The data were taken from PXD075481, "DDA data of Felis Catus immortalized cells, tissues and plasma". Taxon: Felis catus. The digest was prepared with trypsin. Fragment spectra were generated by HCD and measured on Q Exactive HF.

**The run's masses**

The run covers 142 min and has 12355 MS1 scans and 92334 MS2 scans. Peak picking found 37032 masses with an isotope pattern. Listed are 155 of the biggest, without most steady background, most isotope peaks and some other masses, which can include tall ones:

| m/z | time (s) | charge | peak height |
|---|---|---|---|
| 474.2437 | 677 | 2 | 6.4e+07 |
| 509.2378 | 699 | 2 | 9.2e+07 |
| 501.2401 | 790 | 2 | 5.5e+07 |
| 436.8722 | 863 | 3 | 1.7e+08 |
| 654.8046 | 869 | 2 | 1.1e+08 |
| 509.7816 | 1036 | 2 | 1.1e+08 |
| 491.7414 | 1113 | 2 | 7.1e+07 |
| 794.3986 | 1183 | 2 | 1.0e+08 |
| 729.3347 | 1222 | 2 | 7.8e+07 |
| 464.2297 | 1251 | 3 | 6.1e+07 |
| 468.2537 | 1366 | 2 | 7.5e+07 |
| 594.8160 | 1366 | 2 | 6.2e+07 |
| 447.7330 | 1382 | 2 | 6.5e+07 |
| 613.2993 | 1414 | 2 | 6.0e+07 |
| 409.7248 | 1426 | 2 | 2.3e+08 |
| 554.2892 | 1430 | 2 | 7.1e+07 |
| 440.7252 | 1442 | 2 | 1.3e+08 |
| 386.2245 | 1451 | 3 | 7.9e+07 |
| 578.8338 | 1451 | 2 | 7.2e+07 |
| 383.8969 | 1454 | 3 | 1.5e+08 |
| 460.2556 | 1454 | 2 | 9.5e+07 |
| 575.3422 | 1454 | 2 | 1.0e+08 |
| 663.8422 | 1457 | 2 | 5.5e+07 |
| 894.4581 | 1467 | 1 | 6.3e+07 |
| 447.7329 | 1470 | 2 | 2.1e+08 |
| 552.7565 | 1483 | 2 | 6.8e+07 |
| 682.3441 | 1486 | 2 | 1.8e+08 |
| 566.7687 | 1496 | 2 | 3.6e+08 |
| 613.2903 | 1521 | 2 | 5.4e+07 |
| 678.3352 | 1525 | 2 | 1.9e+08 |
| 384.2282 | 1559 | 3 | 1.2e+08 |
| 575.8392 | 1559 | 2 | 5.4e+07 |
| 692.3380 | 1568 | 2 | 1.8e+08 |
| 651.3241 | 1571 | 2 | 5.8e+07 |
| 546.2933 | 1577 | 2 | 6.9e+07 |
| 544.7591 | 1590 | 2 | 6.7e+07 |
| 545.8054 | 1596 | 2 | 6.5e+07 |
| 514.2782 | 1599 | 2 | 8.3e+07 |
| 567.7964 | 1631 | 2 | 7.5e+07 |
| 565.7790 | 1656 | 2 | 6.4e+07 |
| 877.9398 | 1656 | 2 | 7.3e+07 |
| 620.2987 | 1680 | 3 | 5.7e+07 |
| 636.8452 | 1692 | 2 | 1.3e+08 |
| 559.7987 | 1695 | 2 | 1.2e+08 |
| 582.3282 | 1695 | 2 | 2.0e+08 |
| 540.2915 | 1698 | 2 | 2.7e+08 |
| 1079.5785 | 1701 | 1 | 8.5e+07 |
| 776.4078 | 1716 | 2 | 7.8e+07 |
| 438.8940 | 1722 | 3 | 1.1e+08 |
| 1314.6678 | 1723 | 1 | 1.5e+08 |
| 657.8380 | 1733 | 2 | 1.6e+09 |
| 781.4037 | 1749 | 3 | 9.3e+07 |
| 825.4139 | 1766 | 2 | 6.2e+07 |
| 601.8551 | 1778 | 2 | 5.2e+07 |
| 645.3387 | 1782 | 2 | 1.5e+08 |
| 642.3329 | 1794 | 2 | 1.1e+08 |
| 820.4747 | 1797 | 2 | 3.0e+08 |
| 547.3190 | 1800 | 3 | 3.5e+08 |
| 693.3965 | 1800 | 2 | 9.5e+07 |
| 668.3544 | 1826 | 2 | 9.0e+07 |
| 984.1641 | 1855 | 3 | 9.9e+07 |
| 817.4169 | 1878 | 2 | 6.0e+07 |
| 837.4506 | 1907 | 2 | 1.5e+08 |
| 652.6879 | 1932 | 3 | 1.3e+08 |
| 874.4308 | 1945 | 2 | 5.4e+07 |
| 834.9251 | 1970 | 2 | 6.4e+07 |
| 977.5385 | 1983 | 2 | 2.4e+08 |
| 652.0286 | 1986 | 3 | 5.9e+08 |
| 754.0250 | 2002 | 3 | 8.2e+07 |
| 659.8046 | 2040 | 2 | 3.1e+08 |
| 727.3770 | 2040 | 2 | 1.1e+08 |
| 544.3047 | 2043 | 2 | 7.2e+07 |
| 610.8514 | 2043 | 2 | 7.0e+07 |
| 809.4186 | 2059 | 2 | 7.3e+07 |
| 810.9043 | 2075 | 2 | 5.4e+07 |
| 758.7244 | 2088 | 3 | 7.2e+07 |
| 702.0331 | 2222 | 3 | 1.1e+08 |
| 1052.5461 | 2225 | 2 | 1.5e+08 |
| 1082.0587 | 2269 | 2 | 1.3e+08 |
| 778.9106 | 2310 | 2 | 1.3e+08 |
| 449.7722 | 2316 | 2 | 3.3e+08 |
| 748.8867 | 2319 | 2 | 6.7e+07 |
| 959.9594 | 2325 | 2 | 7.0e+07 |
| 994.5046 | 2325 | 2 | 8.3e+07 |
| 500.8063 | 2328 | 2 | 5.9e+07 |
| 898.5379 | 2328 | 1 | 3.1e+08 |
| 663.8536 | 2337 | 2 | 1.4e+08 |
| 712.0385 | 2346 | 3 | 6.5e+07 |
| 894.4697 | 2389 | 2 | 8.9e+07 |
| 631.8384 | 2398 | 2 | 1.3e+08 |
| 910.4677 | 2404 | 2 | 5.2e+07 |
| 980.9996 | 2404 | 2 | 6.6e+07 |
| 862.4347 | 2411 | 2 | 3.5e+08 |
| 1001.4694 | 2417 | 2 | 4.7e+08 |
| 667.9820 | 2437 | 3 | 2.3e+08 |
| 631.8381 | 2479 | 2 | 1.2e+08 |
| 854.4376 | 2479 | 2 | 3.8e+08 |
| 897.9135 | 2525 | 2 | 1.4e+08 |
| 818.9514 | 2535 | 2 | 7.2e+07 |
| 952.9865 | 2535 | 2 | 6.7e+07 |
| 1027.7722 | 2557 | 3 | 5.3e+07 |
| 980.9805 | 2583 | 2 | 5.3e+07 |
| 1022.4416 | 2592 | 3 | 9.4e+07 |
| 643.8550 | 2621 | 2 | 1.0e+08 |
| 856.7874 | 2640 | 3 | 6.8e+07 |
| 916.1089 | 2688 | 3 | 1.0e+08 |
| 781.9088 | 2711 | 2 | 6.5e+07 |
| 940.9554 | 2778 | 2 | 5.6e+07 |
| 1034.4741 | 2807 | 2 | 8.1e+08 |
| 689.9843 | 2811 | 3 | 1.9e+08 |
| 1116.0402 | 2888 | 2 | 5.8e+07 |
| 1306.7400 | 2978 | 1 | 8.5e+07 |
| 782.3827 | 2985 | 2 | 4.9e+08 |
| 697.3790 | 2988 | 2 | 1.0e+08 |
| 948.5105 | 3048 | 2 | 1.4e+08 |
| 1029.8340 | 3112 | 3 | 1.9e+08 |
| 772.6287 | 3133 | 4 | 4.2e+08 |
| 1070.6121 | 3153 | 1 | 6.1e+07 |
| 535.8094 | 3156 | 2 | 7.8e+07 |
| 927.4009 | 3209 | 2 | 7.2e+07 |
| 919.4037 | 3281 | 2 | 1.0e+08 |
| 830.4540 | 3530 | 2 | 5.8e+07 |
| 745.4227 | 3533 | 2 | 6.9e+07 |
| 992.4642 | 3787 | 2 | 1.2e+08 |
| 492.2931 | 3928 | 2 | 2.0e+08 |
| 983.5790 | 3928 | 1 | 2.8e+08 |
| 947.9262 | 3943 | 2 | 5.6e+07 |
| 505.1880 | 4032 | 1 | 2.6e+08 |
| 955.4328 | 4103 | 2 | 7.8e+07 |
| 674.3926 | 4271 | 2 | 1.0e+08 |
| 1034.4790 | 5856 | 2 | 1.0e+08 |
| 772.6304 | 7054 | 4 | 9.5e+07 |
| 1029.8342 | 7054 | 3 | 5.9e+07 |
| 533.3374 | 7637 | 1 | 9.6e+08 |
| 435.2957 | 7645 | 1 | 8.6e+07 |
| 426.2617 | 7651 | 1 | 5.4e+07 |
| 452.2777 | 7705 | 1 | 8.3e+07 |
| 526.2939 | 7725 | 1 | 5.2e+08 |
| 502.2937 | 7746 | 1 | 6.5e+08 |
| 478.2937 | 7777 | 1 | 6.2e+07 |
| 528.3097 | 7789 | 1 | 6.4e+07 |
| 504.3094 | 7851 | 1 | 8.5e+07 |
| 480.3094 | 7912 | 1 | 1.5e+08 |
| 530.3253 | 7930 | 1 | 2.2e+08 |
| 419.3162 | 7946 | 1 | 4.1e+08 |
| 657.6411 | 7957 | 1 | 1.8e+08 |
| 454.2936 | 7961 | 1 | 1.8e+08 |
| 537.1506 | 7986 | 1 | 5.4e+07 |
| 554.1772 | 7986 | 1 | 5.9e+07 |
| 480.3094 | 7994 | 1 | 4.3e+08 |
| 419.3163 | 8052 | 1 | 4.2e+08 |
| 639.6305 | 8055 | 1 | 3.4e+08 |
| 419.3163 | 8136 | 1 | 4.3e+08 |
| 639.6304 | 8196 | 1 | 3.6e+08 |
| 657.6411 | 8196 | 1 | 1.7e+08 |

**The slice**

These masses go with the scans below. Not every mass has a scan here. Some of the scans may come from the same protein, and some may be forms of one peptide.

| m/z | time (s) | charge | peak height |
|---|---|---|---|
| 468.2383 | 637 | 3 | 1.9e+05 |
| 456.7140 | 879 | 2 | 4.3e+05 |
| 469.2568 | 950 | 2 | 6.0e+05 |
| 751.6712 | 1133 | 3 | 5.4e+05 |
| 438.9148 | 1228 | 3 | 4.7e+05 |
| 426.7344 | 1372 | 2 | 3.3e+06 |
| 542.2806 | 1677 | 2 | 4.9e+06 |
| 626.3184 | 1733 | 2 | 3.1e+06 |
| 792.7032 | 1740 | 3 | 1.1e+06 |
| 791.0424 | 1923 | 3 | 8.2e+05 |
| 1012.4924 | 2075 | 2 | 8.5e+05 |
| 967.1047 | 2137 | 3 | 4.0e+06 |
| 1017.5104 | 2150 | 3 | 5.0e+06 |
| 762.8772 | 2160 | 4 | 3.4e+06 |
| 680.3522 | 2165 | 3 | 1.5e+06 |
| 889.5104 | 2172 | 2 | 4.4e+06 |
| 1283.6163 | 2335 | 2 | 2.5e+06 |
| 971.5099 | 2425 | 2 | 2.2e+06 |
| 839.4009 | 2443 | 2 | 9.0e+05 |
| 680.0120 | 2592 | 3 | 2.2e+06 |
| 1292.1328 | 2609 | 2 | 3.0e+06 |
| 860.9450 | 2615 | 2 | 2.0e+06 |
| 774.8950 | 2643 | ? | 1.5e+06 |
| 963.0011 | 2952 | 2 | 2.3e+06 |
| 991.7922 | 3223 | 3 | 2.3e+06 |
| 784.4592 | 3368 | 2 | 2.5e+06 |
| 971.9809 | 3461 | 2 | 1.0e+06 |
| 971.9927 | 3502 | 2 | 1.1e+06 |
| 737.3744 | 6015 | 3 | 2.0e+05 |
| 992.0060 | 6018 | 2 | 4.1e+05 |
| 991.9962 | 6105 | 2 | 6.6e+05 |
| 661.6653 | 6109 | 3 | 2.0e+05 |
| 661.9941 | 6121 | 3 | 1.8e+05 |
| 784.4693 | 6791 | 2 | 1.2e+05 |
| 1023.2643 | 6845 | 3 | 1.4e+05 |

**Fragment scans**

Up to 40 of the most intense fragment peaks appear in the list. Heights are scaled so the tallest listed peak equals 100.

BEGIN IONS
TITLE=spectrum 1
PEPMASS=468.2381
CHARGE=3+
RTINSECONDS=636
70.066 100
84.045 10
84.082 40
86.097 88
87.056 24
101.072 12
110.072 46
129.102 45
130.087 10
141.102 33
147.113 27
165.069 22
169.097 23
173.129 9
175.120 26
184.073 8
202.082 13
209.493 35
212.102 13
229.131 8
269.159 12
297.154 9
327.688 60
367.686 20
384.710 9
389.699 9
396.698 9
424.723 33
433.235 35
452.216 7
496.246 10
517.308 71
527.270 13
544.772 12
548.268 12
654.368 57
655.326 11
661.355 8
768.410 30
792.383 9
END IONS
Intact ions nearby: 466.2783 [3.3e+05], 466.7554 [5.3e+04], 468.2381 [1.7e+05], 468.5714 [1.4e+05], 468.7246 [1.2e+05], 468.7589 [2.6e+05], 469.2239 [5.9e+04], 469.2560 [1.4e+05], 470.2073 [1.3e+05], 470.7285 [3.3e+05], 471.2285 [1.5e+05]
Best hit: GGSLPAQHQAHGSR 99%
From: Heparan sulfate proteoglycan 2 (HSPG2, A0ABI8AJX6)
Identified fragments: 70.066 [immonium P], 86.097 [immonium L/I], 110.072 [immonium H], 175.120 [y1], 87.056 [a2], 202.082 [b3], 527.270 [y5], 101.072 [immonium Q], 544.772 [y10^2+], 655.326 [y6], 84.045 [immonium Q-NH3], 496.246 [y9^2+], 297.154 [b4-H2O], 792.383 [y7], 396.698 [y7^2+], 184.073 [b3-H2O], 452.216 [y8-NH3^2+]

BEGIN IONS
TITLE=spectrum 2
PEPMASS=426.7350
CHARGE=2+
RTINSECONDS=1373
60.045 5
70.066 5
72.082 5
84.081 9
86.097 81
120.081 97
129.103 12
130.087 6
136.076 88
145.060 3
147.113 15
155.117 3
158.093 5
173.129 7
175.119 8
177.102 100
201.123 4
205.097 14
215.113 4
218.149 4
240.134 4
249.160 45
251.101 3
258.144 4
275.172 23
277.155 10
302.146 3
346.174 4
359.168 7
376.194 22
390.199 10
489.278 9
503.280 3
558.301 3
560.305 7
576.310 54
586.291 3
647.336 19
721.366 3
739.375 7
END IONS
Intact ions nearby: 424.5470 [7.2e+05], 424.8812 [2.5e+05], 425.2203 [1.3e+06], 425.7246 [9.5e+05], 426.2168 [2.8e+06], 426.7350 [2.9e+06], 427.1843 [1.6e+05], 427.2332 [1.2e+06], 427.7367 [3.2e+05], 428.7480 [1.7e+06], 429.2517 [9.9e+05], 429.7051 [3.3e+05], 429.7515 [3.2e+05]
Best hit: LYVTSGGR 80%
From: Large subunit GTPase 1 homolog (LSG1, A0ABI7ZNP8), if the peptide is right
Identified fragments: 136.076 [immonium Y], 86.097 [immonium L/I], 576.310 [y6], 249.160 [a2], 376.194 [y4], 277.155 [b2], 175.119 [y1], 359.168 [y4-NH3], 739.375 [y7], 173.129 [int(VT-CO)], 60.045 [immonium S], 158.093 [y1-NH3], 72.082 [immonium V], 201.123 [int(VT)], 215.113 [y2-NH3], 558.301 [y6-H2O], 145.060 [int(SG)], 721.366 [y7-H2O]
Further peaks fit a co-eluting peptide: GFSGLDGAK (2+), giving 147.113 [y1], 205.097 [b2], 218.149 [y2], 275.172 [y3], 390.199 [y4], 503.280 [y5], 560.305 [y6], 647.336 [y7]

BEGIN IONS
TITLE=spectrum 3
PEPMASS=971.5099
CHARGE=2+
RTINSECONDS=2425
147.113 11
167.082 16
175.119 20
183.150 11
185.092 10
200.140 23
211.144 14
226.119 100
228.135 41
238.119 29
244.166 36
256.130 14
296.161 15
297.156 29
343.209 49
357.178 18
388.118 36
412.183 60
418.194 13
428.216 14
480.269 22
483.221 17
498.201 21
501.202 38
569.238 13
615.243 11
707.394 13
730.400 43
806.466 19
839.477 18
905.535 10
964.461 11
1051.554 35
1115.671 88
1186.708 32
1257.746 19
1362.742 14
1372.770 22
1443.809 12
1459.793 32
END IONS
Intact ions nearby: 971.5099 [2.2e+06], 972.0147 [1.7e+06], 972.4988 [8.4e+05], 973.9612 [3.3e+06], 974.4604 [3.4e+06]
Best hit: C(cam)LPQADAAPLVVQVHPAR 99%
From: Heparan sulfate proteoglycan 2 (HSPG2, A0ABI8AJX6)
Identified fragments: 1115.671 [y10], 412.183 [int(PQAD)], 343.209 [y3], 1186.708 [y11], 297.156 [int(PQA)], 1372.770 [y13], 480.269 [y4], 175.119 [y1], 806.466 [y7], 1257.746 [y12], 483.221 [int(PQADA)], 707.394 [y6], 1443.809 [y14], 905.535 [y8]

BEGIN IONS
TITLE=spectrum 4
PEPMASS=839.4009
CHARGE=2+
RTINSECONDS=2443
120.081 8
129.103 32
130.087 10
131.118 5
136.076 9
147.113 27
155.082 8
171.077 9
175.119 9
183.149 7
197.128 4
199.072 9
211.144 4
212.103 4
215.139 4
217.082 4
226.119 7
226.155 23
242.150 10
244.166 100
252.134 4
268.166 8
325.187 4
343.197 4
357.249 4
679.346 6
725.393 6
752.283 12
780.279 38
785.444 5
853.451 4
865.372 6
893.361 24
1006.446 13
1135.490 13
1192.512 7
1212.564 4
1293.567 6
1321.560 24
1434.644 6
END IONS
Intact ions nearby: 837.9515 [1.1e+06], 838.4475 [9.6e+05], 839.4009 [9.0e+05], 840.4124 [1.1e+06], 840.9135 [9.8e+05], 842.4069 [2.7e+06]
Best hit: (pyro)-QGESEEHILEGEIPK 99%
From: Serpin domain-containing protein (SERPING1, A0ABI7Y7Z6)
Identified fragments: 244.166 [y2], 780.279 [b7], 129.103 [y1-H2O], 147.113 [y1], 1321.560 [b12], 893.361 [b8], 226.155 [y2-H2O], 1006.446 [b9], 1135.490 [b10], 752.283 [a7], 130.087 [y1-NH3], 199.072 [int(ES-H2O)], 1192.512 [b11], 183.149 [int(IP-CO)], 865.372 [a8], 1434.644 [b13], 1293.567 [a12], 785.444 [y7], 211.144 [int(IP)], 217.082 [int(ES)], 357.249 [y3]

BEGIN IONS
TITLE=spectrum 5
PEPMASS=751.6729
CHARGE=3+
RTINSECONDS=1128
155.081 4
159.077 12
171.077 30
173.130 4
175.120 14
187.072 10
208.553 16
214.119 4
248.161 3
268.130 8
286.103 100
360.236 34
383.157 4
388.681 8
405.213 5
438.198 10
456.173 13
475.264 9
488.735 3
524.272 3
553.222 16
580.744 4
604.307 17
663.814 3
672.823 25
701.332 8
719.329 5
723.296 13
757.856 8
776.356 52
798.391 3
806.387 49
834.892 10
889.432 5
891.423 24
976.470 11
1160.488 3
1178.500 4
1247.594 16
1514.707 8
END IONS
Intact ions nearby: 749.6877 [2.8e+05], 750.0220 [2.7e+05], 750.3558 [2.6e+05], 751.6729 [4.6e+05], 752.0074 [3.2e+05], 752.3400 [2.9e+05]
Best hit: GEP(ox)GDP(ox)GPP(ox)GPP(ox)GTSIGDEDGKR 70%
From: Collagen IV NC1 domain-containing protein (COL4A2, A0ABI7WGK8), if the peptide is right
Identified fragments: 286.103 [int(P(ox)GD)], 776.356 [y7], 806.387 [y16^2+], 360.236 [y3], 171.077 [int(P(ox)G)], 672.823 [y13^2+], 891.423 [y18^2+], 604.307 [y5], 553.222 [int(P(ox)GDP(ox)GP)], 1247.594 [y12], 175.120 [y1], 456.173 [int(P(ox)GDP(ox)G)], 159.077 [a2], 976.470 [y9], 187.072 [b2], 438.198 [int(P(ox)GPP(ox)G)], 834.892 [y17^2+], 475.264 [y4], 1514.707 [y15], 757.856 [y15^2+], 701.332 [y14^2+], 268.130 [int(P(ox)GP)], 388.681 [y7^2+], 889.432 [y8], 719.329 [y6], 155.081 [int(GP)], 383.157 [int(DP(ox)GP)], 488.735 [y9^2+], 663.814 [y13-H2O^2+]

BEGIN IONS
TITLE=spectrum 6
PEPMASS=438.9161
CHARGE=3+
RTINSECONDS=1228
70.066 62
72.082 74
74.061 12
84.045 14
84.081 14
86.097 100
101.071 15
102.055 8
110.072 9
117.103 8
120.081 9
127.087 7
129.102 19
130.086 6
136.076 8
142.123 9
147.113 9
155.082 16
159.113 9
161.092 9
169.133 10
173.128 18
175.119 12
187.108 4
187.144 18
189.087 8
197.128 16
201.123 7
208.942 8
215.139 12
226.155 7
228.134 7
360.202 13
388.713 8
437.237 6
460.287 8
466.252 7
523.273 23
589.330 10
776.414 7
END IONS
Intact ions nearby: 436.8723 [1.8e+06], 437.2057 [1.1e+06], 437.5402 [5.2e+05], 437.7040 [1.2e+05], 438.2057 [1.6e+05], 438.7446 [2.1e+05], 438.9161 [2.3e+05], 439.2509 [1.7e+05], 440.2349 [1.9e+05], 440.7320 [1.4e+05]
Best hit: ITVQPGPVGPHGR 99%
From: Collagen IV NC1 domain-containing protein (COL4A2, A0ABI7WGK8)
Identified fragments: 86.097 [immonium L/I], 72.082 [immonium V], 70.066 [immonium P], 523.273 [y5], 173.128 [int(TV-CO)], 187.144 [a2], 197.128 [b2-H2O], 155.082 [int(PG)], 101.071 [immonium Q], 84.045 [immonium Q-NH3], 360.202 [y7^2+], 175.119 [y1], 74.061 [immonium T], 215.139 [b2], 110.072 [immonium H], 388.713 [y8^2+], 776.414 [y8], 127.087 [int(PG-CO)], 201.123 [int(TV)], 466.252 [y4], 228.134 [int(VQ)], 437.237 [y9^2+]

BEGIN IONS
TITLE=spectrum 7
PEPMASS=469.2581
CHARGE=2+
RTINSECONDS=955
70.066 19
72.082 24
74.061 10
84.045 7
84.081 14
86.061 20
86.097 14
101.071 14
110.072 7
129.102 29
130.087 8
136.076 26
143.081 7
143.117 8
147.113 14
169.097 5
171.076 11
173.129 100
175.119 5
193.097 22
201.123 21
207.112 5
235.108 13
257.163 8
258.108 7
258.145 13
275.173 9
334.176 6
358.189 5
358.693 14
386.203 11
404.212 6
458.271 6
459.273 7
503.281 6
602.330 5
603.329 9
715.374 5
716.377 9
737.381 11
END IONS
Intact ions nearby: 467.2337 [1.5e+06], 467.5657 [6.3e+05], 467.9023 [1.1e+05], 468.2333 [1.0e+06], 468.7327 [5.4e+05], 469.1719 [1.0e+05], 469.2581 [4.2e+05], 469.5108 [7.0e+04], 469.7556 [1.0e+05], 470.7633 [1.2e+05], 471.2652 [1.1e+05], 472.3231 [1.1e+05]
Best hit: TVAYVEQK 99%
From: Protein disulfide-isomerase (PDIA3, A0ABI8ACP4)
Identified fragments: 173.129 [a2], 129.102 [y1-H2O], 136.076 [immonium Y], 72.082 [immonium V], 201.123 [b2], 84.081 [immonium K-NH3], 147.113 [y1], 101.071 [immonium Q], 258.145 [y2-NH3], 235.108 [int(AY)], 386.203 [y3-H2O], 737.381 [y6], 74.061 [a1], 275.173 [y2], 130.087 [y1-NH3], 257.163 [y2-H2O], 84.045 [immonium E-H2O], 258.108 [int(EQ)], 404.212 [y3], 503.281 [y4], 334.176 [int(VAY)], 207.112 [int(AY-CO)]

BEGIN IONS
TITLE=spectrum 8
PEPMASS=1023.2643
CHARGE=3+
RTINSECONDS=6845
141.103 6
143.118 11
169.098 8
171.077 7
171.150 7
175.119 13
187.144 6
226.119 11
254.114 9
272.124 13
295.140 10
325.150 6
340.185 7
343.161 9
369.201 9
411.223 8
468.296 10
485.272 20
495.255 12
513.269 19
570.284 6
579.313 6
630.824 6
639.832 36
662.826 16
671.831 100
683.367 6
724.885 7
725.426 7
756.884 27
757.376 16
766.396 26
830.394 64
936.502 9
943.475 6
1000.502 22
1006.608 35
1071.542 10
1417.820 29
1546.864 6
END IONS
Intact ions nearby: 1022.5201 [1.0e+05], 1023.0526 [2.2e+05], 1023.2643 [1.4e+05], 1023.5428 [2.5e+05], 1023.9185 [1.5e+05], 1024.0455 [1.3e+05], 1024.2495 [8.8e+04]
Best hit: VVGGSVPLEASVLVTIEPAGSVPALGVTPPVR 60%
From: Heparan sulfate proteoglycan 2 (HSPG2, A0ABI8AJX6), if the peptide is right
Identified fragments: 1006.608 [y10], 1417.820 [y15], 175.119 [y1], 468.296 [y4], 171.150 [a2], 725.426 [y7], 1546.864 [y16]

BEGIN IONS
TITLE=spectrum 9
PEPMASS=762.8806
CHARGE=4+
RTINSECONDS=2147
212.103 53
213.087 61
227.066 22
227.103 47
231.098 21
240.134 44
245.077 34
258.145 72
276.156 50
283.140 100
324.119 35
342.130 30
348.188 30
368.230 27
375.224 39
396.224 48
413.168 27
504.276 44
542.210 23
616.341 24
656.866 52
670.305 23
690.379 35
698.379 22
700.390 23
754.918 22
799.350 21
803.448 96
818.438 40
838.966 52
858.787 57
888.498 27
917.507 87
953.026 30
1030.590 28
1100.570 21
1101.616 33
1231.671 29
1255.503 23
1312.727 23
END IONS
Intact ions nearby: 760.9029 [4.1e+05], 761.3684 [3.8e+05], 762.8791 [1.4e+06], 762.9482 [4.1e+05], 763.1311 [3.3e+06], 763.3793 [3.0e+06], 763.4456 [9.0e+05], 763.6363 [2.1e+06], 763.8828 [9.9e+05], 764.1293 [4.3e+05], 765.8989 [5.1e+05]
Best hit: ETEDPEGEEKEVAPLEAERPLPVEVEK 90%
From: PWWP domain-containing protein (HDGF, A0ABI7X5Q9)
Identified fragments: 803.448 [y14^2+], 258.145 [y2-H2O], 213.087 [b2-H2O], 858.787 [y23^3+], 838.966 [y15^2+], 276.156 [y2], 227.103 [int(PE)], 375.224 [y3], 245.077 [int(ED)], 342.130 [b3-H2O], 953.026 [y17^2+], 413.168 [int(PEGE)], 888.498 [y16^2+], 670.305 [int(PEGEEK)], 542.210 [int(PEGEE)], 1255.503 [b11-H2O], 700.390 [y6], 698.379 [y12^2+], 227.066 [int(ED-H2O)], 754.918 [y13^2+], 231.098 [b2]
Further peaks fit a co-eluting peptide: VLPNAIVQSVGVSGGK (2+), giving 348.188 [y4], 504.276 [y6], 690.379 [y8], 818.438 [y9], 917.507 [y10], 1030.590 [y11], 1312.727 [y14]

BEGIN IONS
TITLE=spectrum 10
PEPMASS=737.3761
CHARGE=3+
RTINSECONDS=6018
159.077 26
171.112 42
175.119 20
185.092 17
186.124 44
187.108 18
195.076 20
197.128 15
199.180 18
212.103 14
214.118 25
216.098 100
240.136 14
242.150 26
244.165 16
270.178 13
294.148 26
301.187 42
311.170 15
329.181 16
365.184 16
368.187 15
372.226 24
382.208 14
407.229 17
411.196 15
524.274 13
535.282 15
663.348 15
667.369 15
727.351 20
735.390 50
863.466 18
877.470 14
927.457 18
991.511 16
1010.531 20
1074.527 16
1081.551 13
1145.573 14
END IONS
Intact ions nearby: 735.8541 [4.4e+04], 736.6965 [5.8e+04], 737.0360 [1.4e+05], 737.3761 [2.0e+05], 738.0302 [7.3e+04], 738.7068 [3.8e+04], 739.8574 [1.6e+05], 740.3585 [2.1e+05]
Best hit: GLVSTLQGATEQM(ox)AATVSSSVR isolated at M+1 75% or GLVSTLQ(deam)GATEQM(ox)AATVSSSVR 5% or GLVSTLQGATEQ(deam)M(ox)AATVSSSVR 5%
The extra dalton could be deamidation or an isotope peak.
From: Enhancer of mRNA-decapping protein 4 (EDC4, A0ABI7W8D3)
Identified fragments under the best match: 735.390 [y7], 171.112 [b2], 175.119 [y1], 727.351 [y14^2+], 535.282 [y5], 877.470 [y9], 270.178 [b3]

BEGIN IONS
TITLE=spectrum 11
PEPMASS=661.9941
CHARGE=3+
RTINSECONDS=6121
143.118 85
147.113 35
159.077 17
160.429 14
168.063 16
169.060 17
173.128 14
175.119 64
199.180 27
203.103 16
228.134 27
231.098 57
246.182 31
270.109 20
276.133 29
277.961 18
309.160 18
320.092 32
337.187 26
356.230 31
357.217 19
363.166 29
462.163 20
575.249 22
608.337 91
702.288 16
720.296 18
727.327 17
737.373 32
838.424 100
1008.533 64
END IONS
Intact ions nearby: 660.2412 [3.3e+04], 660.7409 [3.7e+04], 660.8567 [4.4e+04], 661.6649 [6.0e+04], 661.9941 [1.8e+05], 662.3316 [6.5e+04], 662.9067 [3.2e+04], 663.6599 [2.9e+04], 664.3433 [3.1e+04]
Best hit: EGTIGDM(ox)AALGITESFQVK isolated at M+1 90%
From: T-complex protein 1 subunit beta (CCT2, A0ABI7WXP9)
Identified fragments: 838.424 [y7], 608.337 [y5], 1008.533 [y9], 231.098 [int(TE)], 147.113 [y1], 320.092 [int(GDM(ox))], 737.373 [y6], 246.182 [y2], 356.230 [y3-H2O], 363.166 [int(SFQ)], 276.133 [int(FQ)], 228.134 [int(QV)], 270.109 [b3-H2O], 357.217 [y3-NH3], 720.296 [b7], 727.327 [b8-CH4SO], 159.077 [a2], 169.060 [b2-H2O], 203.103 [int(TE-CO)], 702.288 [b7-H2O]

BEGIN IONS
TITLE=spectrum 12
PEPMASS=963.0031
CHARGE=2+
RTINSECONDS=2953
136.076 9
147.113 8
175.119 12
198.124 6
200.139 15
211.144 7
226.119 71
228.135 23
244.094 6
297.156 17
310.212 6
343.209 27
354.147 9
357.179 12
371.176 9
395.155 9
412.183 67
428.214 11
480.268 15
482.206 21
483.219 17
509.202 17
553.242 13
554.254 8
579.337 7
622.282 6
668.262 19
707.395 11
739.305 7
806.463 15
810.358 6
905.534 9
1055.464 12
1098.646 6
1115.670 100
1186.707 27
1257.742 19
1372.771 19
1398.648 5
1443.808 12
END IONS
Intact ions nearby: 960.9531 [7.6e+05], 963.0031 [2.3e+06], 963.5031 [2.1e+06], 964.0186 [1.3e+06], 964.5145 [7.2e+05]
Relative to scan 3, this peptide measures about 17.01 Da lighter. Shared peaks include scan 3's y6, y7, y8, y10, y11, y12, y13 and y14.
Best hit: C(pyrocam)LPQADAAPLVVQVHPAR 70%
From: Heparan sulfate proteoglycan 2 (HSPG2, A0ABI8AJX6), if the peptide is right
Identified fragments: 1115.670 [y10], 226.119 [int(PQ)], 412.183 [int(PQAD)], 1186.707 [y11], 343.209 [y3], 228.135 [int(VQ)], 482.206 [b4], 1257.742 [y12], 1372.771 [y13], 483.219 [int(PQADA)], 297.156 [int(PQA)], 480.268 [y4], 806.463 [y7], 200.139 [int(VQ-CO)], 553.242 [b5], 1443.808 [y14], 175.119 [y1], 707.395 [y6], 354.147 [b3], 905.534 [y8], 554.254 [int(PQADAA)], 739.305 [b7], 211.144 [int(LP)], 579.337 [y5], 198.124 [int(PQ-CO)], 1098.646 [y10-NH3], 310.212 [int(PLV)]

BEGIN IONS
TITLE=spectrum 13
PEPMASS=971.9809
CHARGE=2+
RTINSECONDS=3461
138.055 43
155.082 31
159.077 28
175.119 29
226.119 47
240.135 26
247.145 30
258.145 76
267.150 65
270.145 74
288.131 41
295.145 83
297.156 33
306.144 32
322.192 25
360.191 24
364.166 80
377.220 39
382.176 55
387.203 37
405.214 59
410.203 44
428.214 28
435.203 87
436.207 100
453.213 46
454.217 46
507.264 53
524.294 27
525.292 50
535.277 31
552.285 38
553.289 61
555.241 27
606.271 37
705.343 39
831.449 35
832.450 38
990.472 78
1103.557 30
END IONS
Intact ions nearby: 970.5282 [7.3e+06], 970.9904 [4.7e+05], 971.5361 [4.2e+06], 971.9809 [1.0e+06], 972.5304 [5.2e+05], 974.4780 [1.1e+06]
Best hit: VSPGAAEEVLPEWASC(cam)LK 60%
From: Synaptopodin (SYNPO, A0ABI7YHV3), if the peptide is right
Identified fragments: 990.472 [y8], 507.264 [y4], 552.285 [y9^2+], 1103.557 [y9]

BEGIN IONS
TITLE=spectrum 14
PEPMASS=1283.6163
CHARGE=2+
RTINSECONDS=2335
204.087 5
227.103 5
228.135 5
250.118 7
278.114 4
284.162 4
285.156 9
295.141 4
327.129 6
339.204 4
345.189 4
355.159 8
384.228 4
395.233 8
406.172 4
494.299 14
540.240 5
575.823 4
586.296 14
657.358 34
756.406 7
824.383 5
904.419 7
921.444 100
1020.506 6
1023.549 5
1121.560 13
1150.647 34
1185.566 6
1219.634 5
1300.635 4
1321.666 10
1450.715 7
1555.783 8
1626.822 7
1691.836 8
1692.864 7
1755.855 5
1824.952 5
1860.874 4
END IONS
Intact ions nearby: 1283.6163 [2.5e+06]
Best hit: VVGGSGPEQEASFTVTVPPSAGSSYR 90%
From: Heparan sulfate proteoglycan 2 (HSPG2, A0ABI8AJX6)
Identified fragments: 921.444 [y9], 1121.560 [y11], 1321.666 [y13], 1555.783 [y15], 355.159 [int(PEQ)], 1626.822 [y16], 1450.715 [y14-H2O], 904.419 [y9-NH3], 1020.506 [y10], 1755.855 [y17], 227.103 [int(PE)], 824.383 [y8]

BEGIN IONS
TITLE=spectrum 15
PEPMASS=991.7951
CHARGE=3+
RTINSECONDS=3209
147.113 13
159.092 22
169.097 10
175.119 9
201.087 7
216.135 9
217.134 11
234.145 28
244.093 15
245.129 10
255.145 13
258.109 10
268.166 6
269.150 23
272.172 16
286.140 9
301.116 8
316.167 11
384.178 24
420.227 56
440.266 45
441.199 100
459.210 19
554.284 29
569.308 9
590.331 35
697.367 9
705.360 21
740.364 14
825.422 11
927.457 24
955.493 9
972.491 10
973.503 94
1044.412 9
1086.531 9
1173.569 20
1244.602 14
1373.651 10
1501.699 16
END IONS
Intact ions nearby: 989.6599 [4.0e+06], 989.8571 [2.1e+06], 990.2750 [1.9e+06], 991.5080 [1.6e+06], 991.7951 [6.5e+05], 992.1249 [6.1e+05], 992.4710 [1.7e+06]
Best hit: DQGEAGVEEEPFALGAEASNFQQEPAPR 99%
From: Synaptopodin (SYNPO, A0ABI7YHV3)
Identified fragments: 440.266 [y4], 1173.569 [y10], 272.172 [y2], 1501.699 [y14], 244.093 [b2], 1244.602 [y11], 255.145 [y2-NH3], 825.422 [y7], 316.167 [int(PFA)], 972.491 [y8], 258.109 [int(GEA)], 1373.651 [y12], 697.367 [y6], 1086.531 [y9], 286.140 [int(GVE)], 1044.412 [b10], 175.119 [y1], 569.308 [y5], 301.116 [b3]

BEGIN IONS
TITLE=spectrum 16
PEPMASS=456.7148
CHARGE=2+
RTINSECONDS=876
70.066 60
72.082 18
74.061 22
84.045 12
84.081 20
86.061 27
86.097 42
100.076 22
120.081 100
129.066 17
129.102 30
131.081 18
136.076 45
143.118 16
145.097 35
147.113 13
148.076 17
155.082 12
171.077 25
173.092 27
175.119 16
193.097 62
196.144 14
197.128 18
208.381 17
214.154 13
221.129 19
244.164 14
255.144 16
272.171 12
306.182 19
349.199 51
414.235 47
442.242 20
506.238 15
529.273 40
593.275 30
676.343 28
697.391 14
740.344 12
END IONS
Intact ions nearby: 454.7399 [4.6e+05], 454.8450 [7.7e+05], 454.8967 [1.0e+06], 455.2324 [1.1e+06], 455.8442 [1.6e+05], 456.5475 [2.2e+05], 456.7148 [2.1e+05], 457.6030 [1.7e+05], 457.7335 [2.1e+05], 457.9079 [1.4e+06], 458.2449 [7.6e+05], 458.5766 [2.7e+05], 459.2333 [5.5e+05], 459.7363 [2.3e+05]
Best hit: ATFSSM(ox)PR 99%
From: Heparan sulfate proteoglycan 2 (HSPG2, A0ABI8AJX6)
Identified fragments: 120.081 [immonium F], 70.066 [immonium P], 529.273 [y5-CH4SO], 145.097 [a2], 593.275 [y5], 676.343 [y6-CH4SO], 173.092 [b2], 74.061 [immonium T], 442.242 [y4-CH4SO], 255.144 [y2-NH3], 175.119 [y1], 506.238 [y4], 272.171 [y2], 155.082 [b2-H2O], 740.344 [y6]

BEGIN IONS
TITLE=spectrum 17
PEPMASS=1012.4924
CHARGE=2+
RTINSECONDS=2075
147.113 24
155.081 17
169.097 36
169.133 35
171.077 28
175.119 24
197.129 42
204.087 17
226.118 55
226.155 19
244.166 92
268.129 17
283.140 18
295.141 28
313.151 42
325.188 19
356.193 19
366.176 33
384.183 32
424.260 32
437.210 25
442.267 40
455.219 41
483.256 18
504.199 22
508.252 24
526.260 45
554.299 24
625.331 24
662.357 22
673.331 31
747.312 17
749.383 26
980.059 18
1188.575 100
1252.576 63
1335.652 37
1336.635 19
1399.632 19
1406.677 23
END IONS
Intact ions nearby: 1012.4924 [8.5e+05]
Best hit: VPAGSAAAFPC(cam)M(ox)VSGYPTPK 99%
From: Heparan sulfate proteoglycan 2 (HSPG2, A0ABI8AJX6)
Identified fragments: 1188.575 [y11-CH4SO], 244.166 [y2], 1252.576 [y11], 226.118 [int(PAG)], 197.129 [b2], 313.151 [int(PAGS)], 442.267 [y4], 169.133 [a2], 424.260 [y4-H2O], 749.383 [y7], 147.113 [y1], 554.299 [b7], 625.331 [b8], 1406.677 [y13-CH4SO], 504.199 [int(PC(cam)M(ox)V)], 662.357 [y6], 1399.632 [y12], 226.155 [y2-H2O], 325.188 [b4], 483.256 [b6]

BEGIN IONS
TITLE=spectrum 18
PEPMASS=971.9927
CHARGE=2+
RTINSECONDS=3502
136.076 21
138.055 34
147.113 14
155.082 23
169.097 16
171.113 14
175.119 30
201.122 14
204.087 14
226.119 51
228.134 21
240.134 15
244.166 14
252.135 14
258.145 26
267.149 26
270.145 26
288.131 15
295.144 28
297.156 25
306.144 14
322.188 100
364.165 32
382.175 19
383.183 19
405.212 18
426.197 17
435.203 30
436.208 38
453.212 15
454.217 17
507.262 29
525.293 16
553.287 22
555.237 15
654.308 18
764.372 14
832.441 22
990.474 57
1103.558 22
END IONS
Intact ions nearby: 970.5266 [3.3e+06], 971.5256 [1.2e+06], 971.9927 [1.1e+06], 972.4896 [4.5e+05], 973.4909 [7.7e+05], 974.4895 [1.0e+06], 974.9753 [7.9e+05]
Best hit: VSPGAAEEVLPEWASC(cam)LK 90%
From: Synaptopodin (SYNPO, A0ABI7YHV3)
Identified fragments: 990.474 [y8], 507.262 [y4], 1103.558 [y9], 169.097 [b2-H2O], 147.113 [y1], 764.372 [y6]

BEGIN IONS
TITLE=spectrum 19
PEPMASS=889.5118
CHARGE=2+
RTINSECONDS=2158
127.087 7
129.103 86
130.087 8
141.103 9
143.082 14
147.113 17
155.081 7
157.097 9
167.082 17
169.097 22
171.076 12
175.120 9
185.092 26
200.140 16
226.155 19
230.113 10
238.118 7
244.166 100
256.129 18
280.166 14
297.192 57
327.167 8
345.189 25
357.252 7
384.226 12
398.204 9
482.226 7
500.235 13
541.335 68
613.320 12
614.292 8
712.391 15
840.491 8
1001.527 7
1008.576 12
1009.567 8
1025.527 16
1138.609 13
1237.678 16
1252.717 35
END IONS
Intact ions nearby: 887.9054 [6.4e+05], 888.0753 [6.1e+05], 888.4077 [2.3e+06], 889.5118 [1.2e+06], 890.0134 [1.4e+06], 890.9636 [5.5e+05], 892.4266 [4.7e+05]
Best hit: AASPAKPSSLDLVPSLPK 99%
From: Synaptopodin (SYNPO, A0ABI7YHV3)
Identified fragments: 244.166 [y2], 129.103 [y1-H2O], 541.335 [y5], 297.192 [int(PAK)], 1252.717 [y12], 185.092 [int(SP)], 169.097 [int(PA)], 226.155 [y2-H2O], 256.129 [int(ASP)], 147.113 [y1], 167.082 [int(SP-H2O)], 200.140 [int(AK)], 1025.527 [b11], 1237.678 [b13], 143.082 [b2], 500.235 [int(PSSLD)], 1138.609 [b12], 384.226 [int(SPAK)], 613.320 [int(PSSLDL)], 230.113 [b3], 157.097 [int(SP-CO)], 398.204 [b5], 141.103 [int(PA-CO)], 327.167 [b4], 130.087 [y1-NH3], 357.252 [y3], 238.118 [int(ASP-H2O)]

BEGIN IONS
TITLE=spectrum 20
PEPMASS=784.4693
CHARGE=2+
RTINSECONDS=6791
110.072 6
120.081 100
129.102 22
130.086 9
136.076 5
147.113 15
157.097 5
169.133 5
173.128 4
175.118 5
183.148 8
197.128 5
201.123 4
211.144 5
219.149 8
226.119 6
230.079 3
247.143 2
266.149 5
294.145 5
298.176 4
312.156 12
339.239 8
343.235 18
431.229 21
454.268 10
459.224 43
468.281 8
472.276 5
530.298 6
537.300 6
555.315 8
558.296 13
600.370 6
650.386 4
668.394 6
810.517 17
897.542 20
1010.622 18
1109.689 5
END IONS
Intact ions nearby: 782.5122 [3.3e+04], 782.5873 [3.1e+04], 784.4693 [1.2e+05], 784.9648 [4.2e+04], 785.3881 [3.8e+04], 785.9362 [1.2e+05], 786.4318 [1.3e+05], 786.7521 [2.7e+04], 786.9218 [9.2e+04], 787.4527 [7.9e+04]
Best hit: (pyro)-QSLFVLSPIKEPVK 99%
From: Synaptopodin (SYNPO, A0ABI7YHV3)
Identified fragments: 120.081 [immonium F], 459.224 [b4], 129.102 [y1-H2O], 431.229 [a4], 897.542 [y8], 1010.622 [y9], 343.235 [y3], 810.517 [y7], 147.113 [y1], 558.296 [b5], 312.156 [b3], 454.268 [y4-H2O], 130.086 [y1-NH3], 183.148 [int(PI-CO)], 219.149 [int(FV-CO)], 468.281 [int(PIKE)], 339.239 [int(PIK)], 530.298 [a5], 600.370 [y5], 294.145 [b3-H2O], 197.128 [int(PV)], 211.144 [int(PI)], 169.133 [int(PV-CO)], 1109.689 [y10], 472.276 [y4], 173.128 [int(SL-CO)], 298.176 [int(LSP)], 201.123 [int(SL)], 247.143 [int(FV)]

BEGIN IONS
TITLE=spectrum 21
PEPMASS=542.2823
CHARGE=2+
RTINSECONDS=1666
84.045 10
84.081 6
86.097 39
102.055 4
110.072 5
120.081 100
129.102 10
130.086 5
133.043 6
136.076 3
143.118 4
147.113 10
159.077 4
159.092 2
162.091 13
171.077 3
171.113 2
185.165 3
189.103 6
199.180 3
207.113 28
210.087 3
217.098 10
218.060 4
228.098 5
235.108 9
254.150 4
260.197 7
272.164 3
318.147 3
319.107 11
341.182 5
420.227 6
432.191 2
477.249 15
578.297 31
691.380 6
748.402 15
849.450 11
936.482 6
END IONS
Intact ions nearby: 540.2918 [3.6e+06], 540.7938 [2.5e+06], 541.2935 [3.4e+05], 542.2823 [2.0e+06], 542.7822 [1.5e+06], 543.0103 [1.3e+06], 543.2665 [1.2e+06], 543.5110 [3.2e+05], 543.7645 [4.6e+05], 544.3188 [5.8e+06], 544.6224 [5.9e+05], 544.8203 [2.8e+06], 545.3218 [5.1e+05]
Best hit: FSTGITGC(cam)IK 99%
From: Heparan sulfate proteoglycan 2 (HSPG2, A0ABI8AJX6)
Identified fragments: 120.081 [immonium F], 86.097 [immonium L/I], 578.297 [y5], 207.113 [a2], 748.402 [y7], 477.249 [y4], 319.107 [int(TGC(cam))], 849.450 [y8], 129.102 [y1-H2O], 147.113 [y1], 217.098 [b2-H2O], 235.108 [b2], 260.197 [y2], 691.380 [y6], 133.043 [immonium C(cam)], 420.227 [y3], 84.081 [immonium K-NH3], 936.482 [y9], 130.086 [y1-NH3], 159.077 [int(TG)], 143.118 [int(GI-CO)], 218.060 [int(GC(cam))], 318.147 [b3-H2O], 432.191 [int(ITGC(cam))], 171.113 [int(GI)]

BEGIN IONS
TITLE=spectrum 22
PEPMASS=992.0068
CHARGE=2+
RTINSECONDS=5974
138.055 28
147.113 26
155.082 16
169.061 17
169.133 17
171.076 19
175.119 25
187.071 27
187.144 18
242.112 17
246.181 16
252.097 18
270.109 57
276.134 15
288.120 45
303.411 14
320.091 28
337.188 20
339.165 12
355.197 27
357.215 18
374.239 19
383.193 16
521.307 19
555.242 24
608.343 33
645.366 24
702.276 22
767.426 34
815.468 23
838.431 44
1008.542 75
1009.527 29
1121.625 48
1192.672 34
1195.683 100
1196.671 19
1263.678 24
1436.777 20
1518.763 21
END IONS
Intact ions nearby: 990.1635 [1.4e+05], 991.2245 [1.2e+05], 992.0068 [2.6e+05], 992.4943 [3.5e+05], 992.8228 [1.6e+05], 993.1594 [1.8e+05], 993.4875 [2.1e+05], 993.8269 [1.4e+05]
Best hit: EGTIGDM(ox)AALGITESFQVK 99%
From: T-complex protein 1 subunit beta (CCT2, A0ABI7WXP9)
Identified fragments: 1008.542 [y9], 270.109 [b3-H2O], 1121.625 [y10], 288.120 [b3], 838.431 [y7], 1192.672 [y11], 608.343 [y5], 320.091 [int(GDM(ox))], 187.071 [b2], 147.113 [y1], 555.242 [b6-H2O], 1263.678 [y12], 702.276 [b7-H2O], 374.239 [y3], 521.307 [y4], 357.215 [y3-NH3], 169.061 [b2-H2O], 383.193 [b4-H2O], 246.181 [y2], 276.134 [int(FQ)]

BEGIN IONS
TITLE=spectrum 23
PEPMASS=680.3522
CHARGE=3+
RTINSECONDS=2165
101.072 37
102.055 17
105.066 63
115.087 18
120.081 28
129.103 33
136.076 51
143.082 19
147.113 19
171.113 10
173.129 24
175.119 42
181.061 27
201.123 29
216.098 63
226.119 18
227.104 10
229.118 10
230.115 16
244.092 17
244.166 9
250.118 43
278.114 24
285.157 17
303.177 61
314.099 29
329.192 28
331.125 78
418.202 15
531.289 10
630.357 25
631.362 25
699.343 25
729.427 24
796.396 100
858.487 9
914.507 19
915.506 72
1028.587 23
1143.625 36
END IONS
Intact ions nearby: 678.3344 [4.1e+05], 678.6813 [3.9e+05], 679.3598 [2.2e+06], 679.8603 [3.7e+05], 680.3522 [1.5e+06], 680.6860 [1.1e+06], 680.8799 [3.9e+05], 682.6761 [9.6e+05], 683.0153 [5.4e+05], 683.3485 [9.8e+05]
Best hit: AASISSVSLEVAQPGPSEGPR 90%
From: Heparan sulfate proteoglycan 2 (HSPG2, A0ABI8AJX6)
Identified fragments: 796.396 [y8], 175.119 [y1], 101.072 [immonium Q], 329.192 [y3], 699.343 [y7], 143.082 [b2], 115.087 [a2], 102.055 [immonium E], 230.115 [b3]
Further peaks fit a co-eluting peptide: SQDLGQVVLDAGR (2+), giving 216.098 [b2], 303.177 [y3], 331.125 [b3], 418.202 [y4], 531.289 [y5], 630.357 [y6], 729.427 [y7], 914.507 [y9]

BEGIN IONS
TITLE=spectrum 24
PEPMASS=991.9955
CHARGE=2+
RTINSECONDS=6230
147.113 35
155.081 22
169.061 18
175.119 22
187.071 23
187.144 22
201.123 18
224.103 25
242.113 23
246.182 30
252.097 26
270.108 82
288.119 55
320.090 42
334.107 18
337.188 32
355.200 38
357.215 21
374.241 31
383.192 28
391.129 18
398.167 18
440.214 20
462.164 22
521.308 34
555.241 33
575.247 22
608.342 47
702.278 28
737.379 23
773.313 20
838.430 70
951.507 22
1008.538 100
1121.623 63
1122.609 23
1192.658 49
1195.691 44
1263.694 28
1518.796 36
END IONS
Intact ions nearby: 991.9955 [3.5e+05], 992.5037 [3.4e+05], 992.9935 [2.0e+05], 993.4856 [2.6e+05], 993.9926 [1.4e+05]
The same precursor as scan 22, but 4 min later. The peaks in common include that scan's y3, y4, y5, y7, y9, y10, y11 and y12.
Best hit: EGTIGDM(ox)AALGITESFQVK 99%
From: T-complex protein 1 subunit beta (CCT2, A0ABI7WXP9)
Identified fragments: 1008.538 [y9], 270.108 [b3-H2O], 838.430 [y7], 1121.623 [y10], 288.119 [b3], 1192.658 [y11], 608.342 [y5], 320.090 [int(GDM(ox))], 147.113 [y1], 521.308 [y4], 555.241 [b6-H2O], 374.241 [y3], 246.182 [y2], 383.192 [b4-H2O], 702.278 [b7-H2O], 1263.694 [y12], 187.071 [b2], 737.379 [y6], 951.507 [y8], 357.215 [y3-NH3], 773.313 [b8-H2O], 440.214 [b5-H2O], 391.129 [int(GDM(ox)A)], 334.107 [int(DM(ox)A)], 169.061 [b2-H2O]

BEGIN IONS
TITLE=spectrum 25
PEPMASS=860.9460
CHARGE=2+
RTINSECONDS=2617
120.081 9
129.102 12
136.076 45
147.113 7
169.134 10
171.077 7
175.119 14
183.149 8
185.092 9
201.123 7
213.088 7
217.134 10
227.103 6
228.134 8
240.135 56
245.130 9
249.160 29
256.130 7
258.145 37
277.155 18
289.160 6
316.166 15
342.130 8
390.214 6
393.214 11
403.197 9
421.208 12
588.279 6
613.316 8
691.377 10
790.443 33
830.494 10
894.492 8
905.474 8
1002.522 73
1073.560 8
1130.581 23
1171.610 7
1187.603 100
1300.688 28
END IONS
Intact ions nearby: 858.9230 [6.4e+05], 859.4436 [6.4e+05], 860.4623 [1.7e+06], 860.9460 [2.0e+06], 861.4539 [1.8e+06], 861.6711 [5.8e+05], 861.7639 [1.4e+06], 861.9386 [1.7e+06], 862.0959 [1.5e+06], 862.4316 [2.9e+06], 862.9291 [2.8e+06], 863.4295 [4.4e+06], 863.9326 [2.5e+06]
Best hit: GSIYIGGAPDVSTLTGGR 99%
From: Heparan sulfate proteoglycan 2 (HSPG2, A0ABI8AJX6)
Identified fragments: 1187.603 [y13], 1002.522 [y10], 240.135 [b3-H2O], 136.076 [immonium Y], 258.145 [b3], 790.443 [y8], 249.160 [int(IY-CO)], 1300.688 [y14], 1130.581 [y12], 277.155 [int(IY)], 175.119 [y1], 421.208 [b4], 393.214 [a4], 691.377 [y7], 403.197 [b4-H2O], 185.092 [int(PD-CO)], 905.474 [y9], 1073.560 [y11], 613.316 [int(PDVSTL)], 228.134 [int(IGG)], 213.088 [int(PD)], 201.123 [int(SI)], 390.214 [y4], 289.160 [y3]

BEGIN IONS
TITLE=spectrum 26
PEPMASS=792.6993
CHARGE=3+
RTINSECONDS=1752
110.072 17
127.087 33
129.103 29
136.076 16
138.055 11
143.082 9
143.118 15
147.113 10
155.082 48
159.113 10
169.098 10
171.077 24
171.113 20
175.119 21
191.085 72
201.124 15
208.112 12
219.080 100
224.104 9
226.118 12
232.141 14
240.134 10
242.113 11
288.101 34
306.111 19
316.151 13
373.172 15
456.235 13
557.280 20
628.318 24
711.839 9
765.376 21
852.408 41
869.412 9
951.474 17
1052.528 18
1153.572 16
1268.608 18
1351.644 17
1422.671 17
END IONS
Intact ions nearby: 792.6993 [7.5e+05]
Best hit: M(ox)ASVGLSDIAM(ox)DTTVSHATSHGR 99%
From: Heparan sulfate proteoglycan 2 (HSPG2, A0ABI8AJX6)
Identified fragments: 219.080 [b2], 191.085 [a2], 155.082 [b2-CH4SO], 852.408 [y8], 288.101 [b3-H2O], 628.318 [y6], 175.119 [y1], 765.376 [y7], 557.280 [y5], 171.113 [int(GL)], 306.111 [b3], 1268.608 [y12], 1052.528 [y10], 1422.671 [y14-CH4SO], 951.474 [y9], 1351.644 [y13-CH4SO], 110.072 [immonium H], 1153.572 [y11], 143.118 [int(GL-CO)], 373.172 [int(GLSD)], 201.124 [int(LS)], 232.141 [y2], 316.151 [int(LSD)], 456.235 [y4], 242.113 [b3-CH4SO]

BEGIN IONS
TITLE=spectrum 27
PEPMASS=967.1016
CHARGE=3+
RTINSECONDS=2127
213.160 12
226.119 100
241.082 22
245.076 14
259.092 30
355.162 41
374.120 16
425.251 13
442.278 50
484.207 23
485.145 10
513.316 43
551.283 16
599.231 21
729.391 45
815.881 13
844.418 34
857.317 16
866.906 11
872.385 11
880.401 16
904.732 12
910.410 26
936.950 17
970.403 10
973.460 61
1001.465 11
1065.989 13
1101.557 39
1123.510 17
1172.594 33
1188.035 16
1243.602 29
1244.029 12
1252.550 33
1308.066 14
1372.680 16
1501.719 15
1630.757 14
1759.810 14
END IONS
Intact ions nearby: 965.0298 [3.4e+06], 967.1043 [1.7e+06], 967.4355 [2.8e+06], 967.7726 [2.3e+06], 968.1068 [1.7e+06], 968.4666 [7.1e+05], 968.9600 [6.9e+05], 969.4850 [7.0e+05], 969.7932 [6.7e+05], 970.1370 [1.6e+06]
Best hit: GLPQEEDEELEEEEAAKEDSEAPGIR 99%
From: PWWP domain-containing protein (HDGF, A0ABI7X5Q9)
Identified fragments: 226.119 [int(PQ)], 973.460 [y9], 442.278 [y4], 729.391 [y7], 513.316 [y5], 355.162 [int(PQE)], 1101.557 [y10], 844.418 [y8], 1252.550 [y22^2+], 1172.594 [y11], 259.092 [int(EE)], 910.410 [y24^3+], 484.207 [int(PQEE)], 241.082 [int(EE-H2O)], 599.231 [int(PQEED)], 936.950 [y17^2+], 1123.510 [y20^2+], 551.283 [y10^2+], 1372.680 [y13], 374.120 [int(EED)], 880.401 [y16^2+], 1188.035 [y21^2+], 1501.719 [y14], 245.076 [int(ED)], 1630.757 [y15], 1759.810 [y16], 1308.066 [y23-NH3^2+], 425.251 [y4-NH3], 1065.989 [y19^2+], 815.881 [y15^2+], 1244.029 [y22-NH3^2+], 1001.465 [y18^2+]

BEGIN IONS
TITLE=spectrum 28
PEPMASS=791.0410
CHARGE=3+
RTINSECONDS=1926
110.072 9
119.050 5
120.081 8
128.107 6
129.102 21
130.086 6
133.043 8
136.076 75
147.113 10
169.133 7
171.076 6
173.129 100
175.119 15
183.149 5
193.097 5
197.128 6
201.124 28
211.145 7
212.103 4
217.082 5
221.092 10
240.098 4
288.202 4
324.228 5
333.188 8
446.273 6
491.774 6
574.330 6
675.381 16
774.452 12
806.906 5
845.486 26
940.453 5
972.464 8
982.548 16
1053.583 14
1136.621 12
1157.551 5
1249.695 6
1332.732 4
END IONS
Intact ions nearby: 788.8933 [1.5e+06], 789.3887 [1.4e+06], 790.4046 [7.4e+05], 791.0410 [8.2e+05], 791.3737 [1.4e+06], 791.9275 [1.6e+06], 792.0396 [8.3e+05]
Best hit: TVYGGGC(cam)SEM(ox)LM(ox)AHAVTQLASR 90%
From: T-complex protein 1 subunit beta (CCT2, A0ABI7WXP9)
Identified fragments: 173.129 [a2], 136.076 [immonium Y], 201.124 [b2], 845.486 [y8], 982.548 [y9], 675.381 [y6], 175.119 [y1], 1053.583 [y10], 774.452 [y7], 1136.621 [y11-CH4SO], 221.092 [int(YG)], 110.072 [immonium H], 333.188 [y3], 133.043 [immonium C(cam)], 446.273 [y4], 491.774 [y9^2+], 574.330 [y5], 217.082 [int(SE)], 193.097 [int(YG-CO)]

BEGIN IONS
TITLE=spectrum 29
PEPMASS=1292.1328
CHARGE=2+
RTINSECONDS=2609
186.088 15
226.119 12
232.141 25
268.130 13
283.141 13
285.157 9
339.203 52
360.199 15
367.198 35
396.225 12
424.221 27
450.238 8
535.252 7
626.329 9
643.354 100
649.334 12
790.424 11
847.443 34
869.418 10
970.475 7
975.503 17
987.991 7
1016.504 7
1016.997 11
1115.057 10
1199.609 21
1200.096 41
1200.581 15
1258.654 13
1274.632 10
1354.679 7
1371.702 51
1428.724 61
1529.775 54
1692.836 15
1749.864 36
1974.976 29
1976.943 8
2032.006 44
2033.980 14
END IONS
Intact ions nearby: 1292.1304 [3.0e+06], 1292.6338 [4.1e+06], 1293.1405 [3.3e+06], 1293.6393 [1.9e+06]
Best hit: GQP(ox)GPVGPQGYTGP(ox)P(ox)GLQGFP(ox)GLQGR 50% or GQPGP(ox)VGPQGYTGP(ox)P(ox)GLQGFP(ox)GLQGR 15%
The site of the modification is ambiguous.
From: Collagen IV NC1 domain-containing protein (COL4A2, A0ABI7WGK8), if the peptide is right
Identified fragments under the best match: 643.354 [y6], 1428.724 [y14], 1529.775 [y15], 1371.702 [y13], 2032.006 [y20], 1749.864 [y17], 367.198 [int(P(ox)GPV)], 847.443 [y8], 1974.976 [y19], 424.221 [int(P(ox)GPVG)], 232.141 [y2], 1199.609 [y24^2+], 975.503 [y9], 1692.836 [y16], 186.088 [b2], 360.199 [y3], 268.130 [int(P(ox)GP)], 283.141 [int(GPQ)], 1258.654 [y12], 226.119 [int(PQ)], 790.424 [y7], 1016.997 [y20^2+ iso1], 626.329 [y6-NH3], 535.252 [b6-NH3], 1354.679 [y13-NH3], 1016.504 [y20^2+], 987.991 [y19^2+]

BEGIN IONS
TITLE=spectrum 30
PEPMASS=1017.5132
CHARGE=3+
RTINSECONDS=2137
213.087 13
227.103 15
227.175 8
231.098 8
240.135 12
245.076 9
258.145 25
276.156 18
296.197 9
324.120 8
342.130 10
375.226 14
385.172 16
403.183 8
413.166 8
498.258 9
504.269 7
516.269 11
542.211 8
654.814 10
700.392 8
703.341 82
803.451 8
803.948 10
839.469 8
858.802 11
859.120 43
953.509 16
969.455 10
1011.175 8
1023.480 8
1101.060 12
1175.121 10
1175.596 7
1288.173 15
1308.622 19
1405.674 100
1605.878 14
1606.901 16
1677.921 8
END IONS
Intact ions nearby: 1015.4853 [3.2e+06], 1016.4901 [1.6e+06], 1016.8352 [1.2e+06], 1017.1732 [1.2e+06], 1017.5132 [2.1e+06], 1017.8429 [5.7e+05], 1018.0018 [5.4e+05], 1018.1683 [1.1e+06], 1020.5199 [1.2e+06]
Best hit: ETEDPEGEEKEVAPLEAERPLPVEVEK isolated at M+2 60%
From: PWWP domain-containing protein (HDGF, A0ABI7X5Q9), if the peptide is right
Identified fragments: 258.145 [y2-H2O], 276.156 [y2], 375.226 [y3], 213.087 [b2-H2O], 342.130 [b3-H2O], 803.948 [y14^2+ iso1], 542.211 [int(PEGEE)], 803.451 [y14^2+], 700.392 [y6], 231.098 [b2], 413.166 [int(PEGE)], 504.269 [y4]

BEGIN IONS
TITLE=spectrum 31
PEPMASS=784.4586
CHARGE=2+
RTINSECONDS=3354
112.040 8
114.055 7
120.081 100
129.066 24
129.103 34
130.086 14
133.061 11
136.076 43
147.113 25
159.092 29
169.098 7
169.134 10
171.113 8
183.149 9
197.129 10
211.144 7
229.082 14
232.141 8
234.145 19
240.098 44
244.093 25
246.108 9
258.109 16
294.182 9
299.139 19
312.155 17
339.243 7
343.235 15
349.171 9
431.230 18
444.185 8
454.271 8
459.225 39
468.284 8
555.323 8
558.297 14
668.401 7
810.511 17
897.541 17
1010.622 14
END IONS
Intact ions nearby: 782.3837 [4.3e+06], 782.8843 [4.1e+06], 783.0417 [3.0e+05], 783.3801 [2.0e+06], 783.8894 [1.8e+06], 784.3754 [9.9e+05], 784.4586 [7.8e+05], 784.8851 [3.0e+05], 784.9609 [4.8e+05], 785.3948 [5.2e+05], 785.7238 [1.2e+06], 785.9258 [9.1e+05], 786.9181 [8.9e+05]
The same precursor as scan 20, but 57 min earlier. The peaks in common include that scan's b3, b4, b5, y1, y3, y7, y8 and y9.
Best hit: (pyro)-QSLFVLSPIKEPVK 99%
From: Synaptopodin (SYNPO, A0ABI7YHV3)
Identified fragments: 120.081 [immonium F], 459.225 [b4], 129.103 [y1-H2O], 147.113 [y1], 431.230 [a4], 810.511 [y7], 897.541 [y8], 312.155 [b3], 343.235 [y3], 1010.622 [y9], 130.086 [y1-NH3], 558.297 [b5], 197.129 [int(PV)], 169.134 [int(PV-CO)], 183.149 [int(PI-CO)], 468.284 [int(PIKE)], 454.271 [y4-H2O], 112.040 [b1], 211.144 [int(PI)], 339.243 [int(PIK)]

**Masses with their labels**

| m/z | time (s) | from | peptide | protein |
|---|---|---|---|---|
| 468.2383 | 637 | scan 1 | GGSLPAQHQAHGSR | HSPG2 |
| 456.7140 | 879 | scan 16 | ATFSSM(ox)PR | HSPG2 |
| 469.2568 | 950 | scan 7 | TVAYVEQK | PDIA3 |
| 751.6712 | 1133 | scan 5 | GEP(ox)GDP(ox)GPP(ox)GPP(ox)GTSIGDEDGKR (uncertain) | COL4A2, if the peptide is right |
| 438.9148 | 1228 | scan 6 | ITVQPGPVGPHGR | COL4A2 |
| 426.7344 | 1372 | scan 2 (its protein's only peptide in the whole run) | LYVTSGGR (uncertain) | LSG1, if the peptide is right (rests on one peptide) |
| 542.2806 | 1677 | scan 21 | FSTGITGC(cam)IK | HSPG2 |
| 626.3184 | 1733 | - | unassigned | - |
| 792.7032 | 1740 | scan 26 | M(ox)ASVGLSDIAM(ox)DTTVSHATSHGR | HSPG2 |
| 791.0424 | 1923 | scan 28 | TVYGGGC(cam)SEM(ox)LM(ox)AHAVTQLASR | CCT2 |
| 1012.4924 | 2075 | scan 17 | VPAGSAAAFPC(cam)M(ox)VSGYPTPK | HSPG2 |
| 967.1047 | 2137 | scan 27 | GLPQEEDEELEEEEAAKEDSEAPGIR | HDGF |
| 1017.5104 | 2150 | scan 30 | ETEDPEGEEKEVAPLEAERPLPVEVEK isolated at M+2 (uncertain) | HDGF, if the peptide is right |
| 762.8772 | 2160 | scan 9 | ETEDPEGEEKEVAPLEAERPLPVEVEK | HDGF |
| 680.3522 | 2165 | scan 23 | AASISSVSLEVAQPGPSEGPR | HSPG2 |
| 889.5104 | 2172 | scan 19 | AASPAKPSSLDLVPSLPK | SYNPO |
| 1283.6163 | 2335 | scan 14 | VVGGSGPEQEASFTVTVPPSAGSSYR | HSPG2 |
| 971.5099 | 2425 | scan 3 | C(cam)LPQADAAPLVVQVHPAR | HSPG2 |
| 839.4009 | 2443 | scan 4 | (pyro)-QGESEEHILEGEIPK | SERPING1 |
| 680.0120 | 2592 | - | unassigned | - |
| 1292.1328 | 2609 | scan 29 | GQP(ox)GPVGPQGYTGP(ox)P(ox)GLQGFP(ox)GLQGR (uncertain) | COL4A2, if the peptide is right |
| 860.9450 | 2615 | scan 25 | GSIYIGGAPDVSTLTGGR | HSPG2 |
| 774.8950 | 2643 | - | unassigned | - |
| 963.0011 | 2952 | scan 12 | C(pyrocam)LPQADAAPLVVQVHPAR (uncertain) | HSPG2, if the peptide is right |
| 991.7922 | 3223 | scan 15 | DQGEAGVEEEPFALGAEASNFQQEPAPR | SYNPO |
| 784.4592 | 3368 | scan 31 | (pyro)-QSLFVLSPIKEPVK | SYNPO |
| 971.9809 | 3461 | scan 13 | VSPGAAEEVLPEWASC(cam)LK (uncertain) | SYNPO, if the peptide is right |
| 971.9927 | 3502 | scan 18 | VSPGAAEEVLPEWASC(cam)LK | SYNPO |
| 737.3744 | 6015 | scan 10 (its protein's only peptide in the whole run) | GLVSTLQGATEQM(ox)AATVSSSVR isolated at M+1 (uncertain) | EDC4 (rests on one peptide) |
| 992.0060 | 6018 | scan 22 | EGTIGDM(ox)AALGITESFQVK | CCT2 |
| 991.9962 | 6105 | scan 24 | EGTIGDM(ox)AALGITESFQVK | CCT2 |
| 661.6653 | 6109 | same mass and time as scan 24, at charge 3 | EGTIGDM(ox)AALGITESFQVK | CCT2 |
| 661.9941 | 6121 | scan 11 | EGTIGDM(ox)AALGITESFQVK isolated at M+1 | CCT2 |
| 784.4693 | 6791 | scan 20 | (pyro)-QSLFVLSPIKEPVK | SYNPO |
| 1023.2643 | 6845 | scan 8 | VVGGSVPLEASVLVTIEPAGSVPALGVTPPVR (uncertain) | HSPG2, if the peptide is right |

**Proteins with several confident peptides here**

- Scans 1, 3, 14, 16, 17, 21, 23, 25 and 26: 9 peptides of Heparan sulfate proteoglycan 2 (HSPG2, A0ABI8AJX6). These scans cover residues 719-741, 1512-1540, 1685-1702, 2695-2708, 3021-3046, 3613-3632 and 4357-4384 of its 4418 residues. Scans 8 and 12 may belong here too.
- Scans 9 and 27: 2 peptides of PWWP domain-containing protein (HDGF, A0ABI7X5Q9). These scans cover residues 214-240 and 252-277 of its 282 residues. Scan 30 may belong here too.
- Scans 11, 22, 24 and 28: 2 peptides of T-complex protein 1 subunit beta (CCT2, A0ABI7WXP9). These scans cover residues 406-427 and 482-500 of its 535 residues.
- Scans 15, 18, 19, 20 and 31: 4 peptides of Synaptopodin (SYNPO, A0ABI7YHV3). These scans cover residues 658-685, 688-705, 816-829 and 834-851 of its 1157 residues. Scan 13 may belong here too.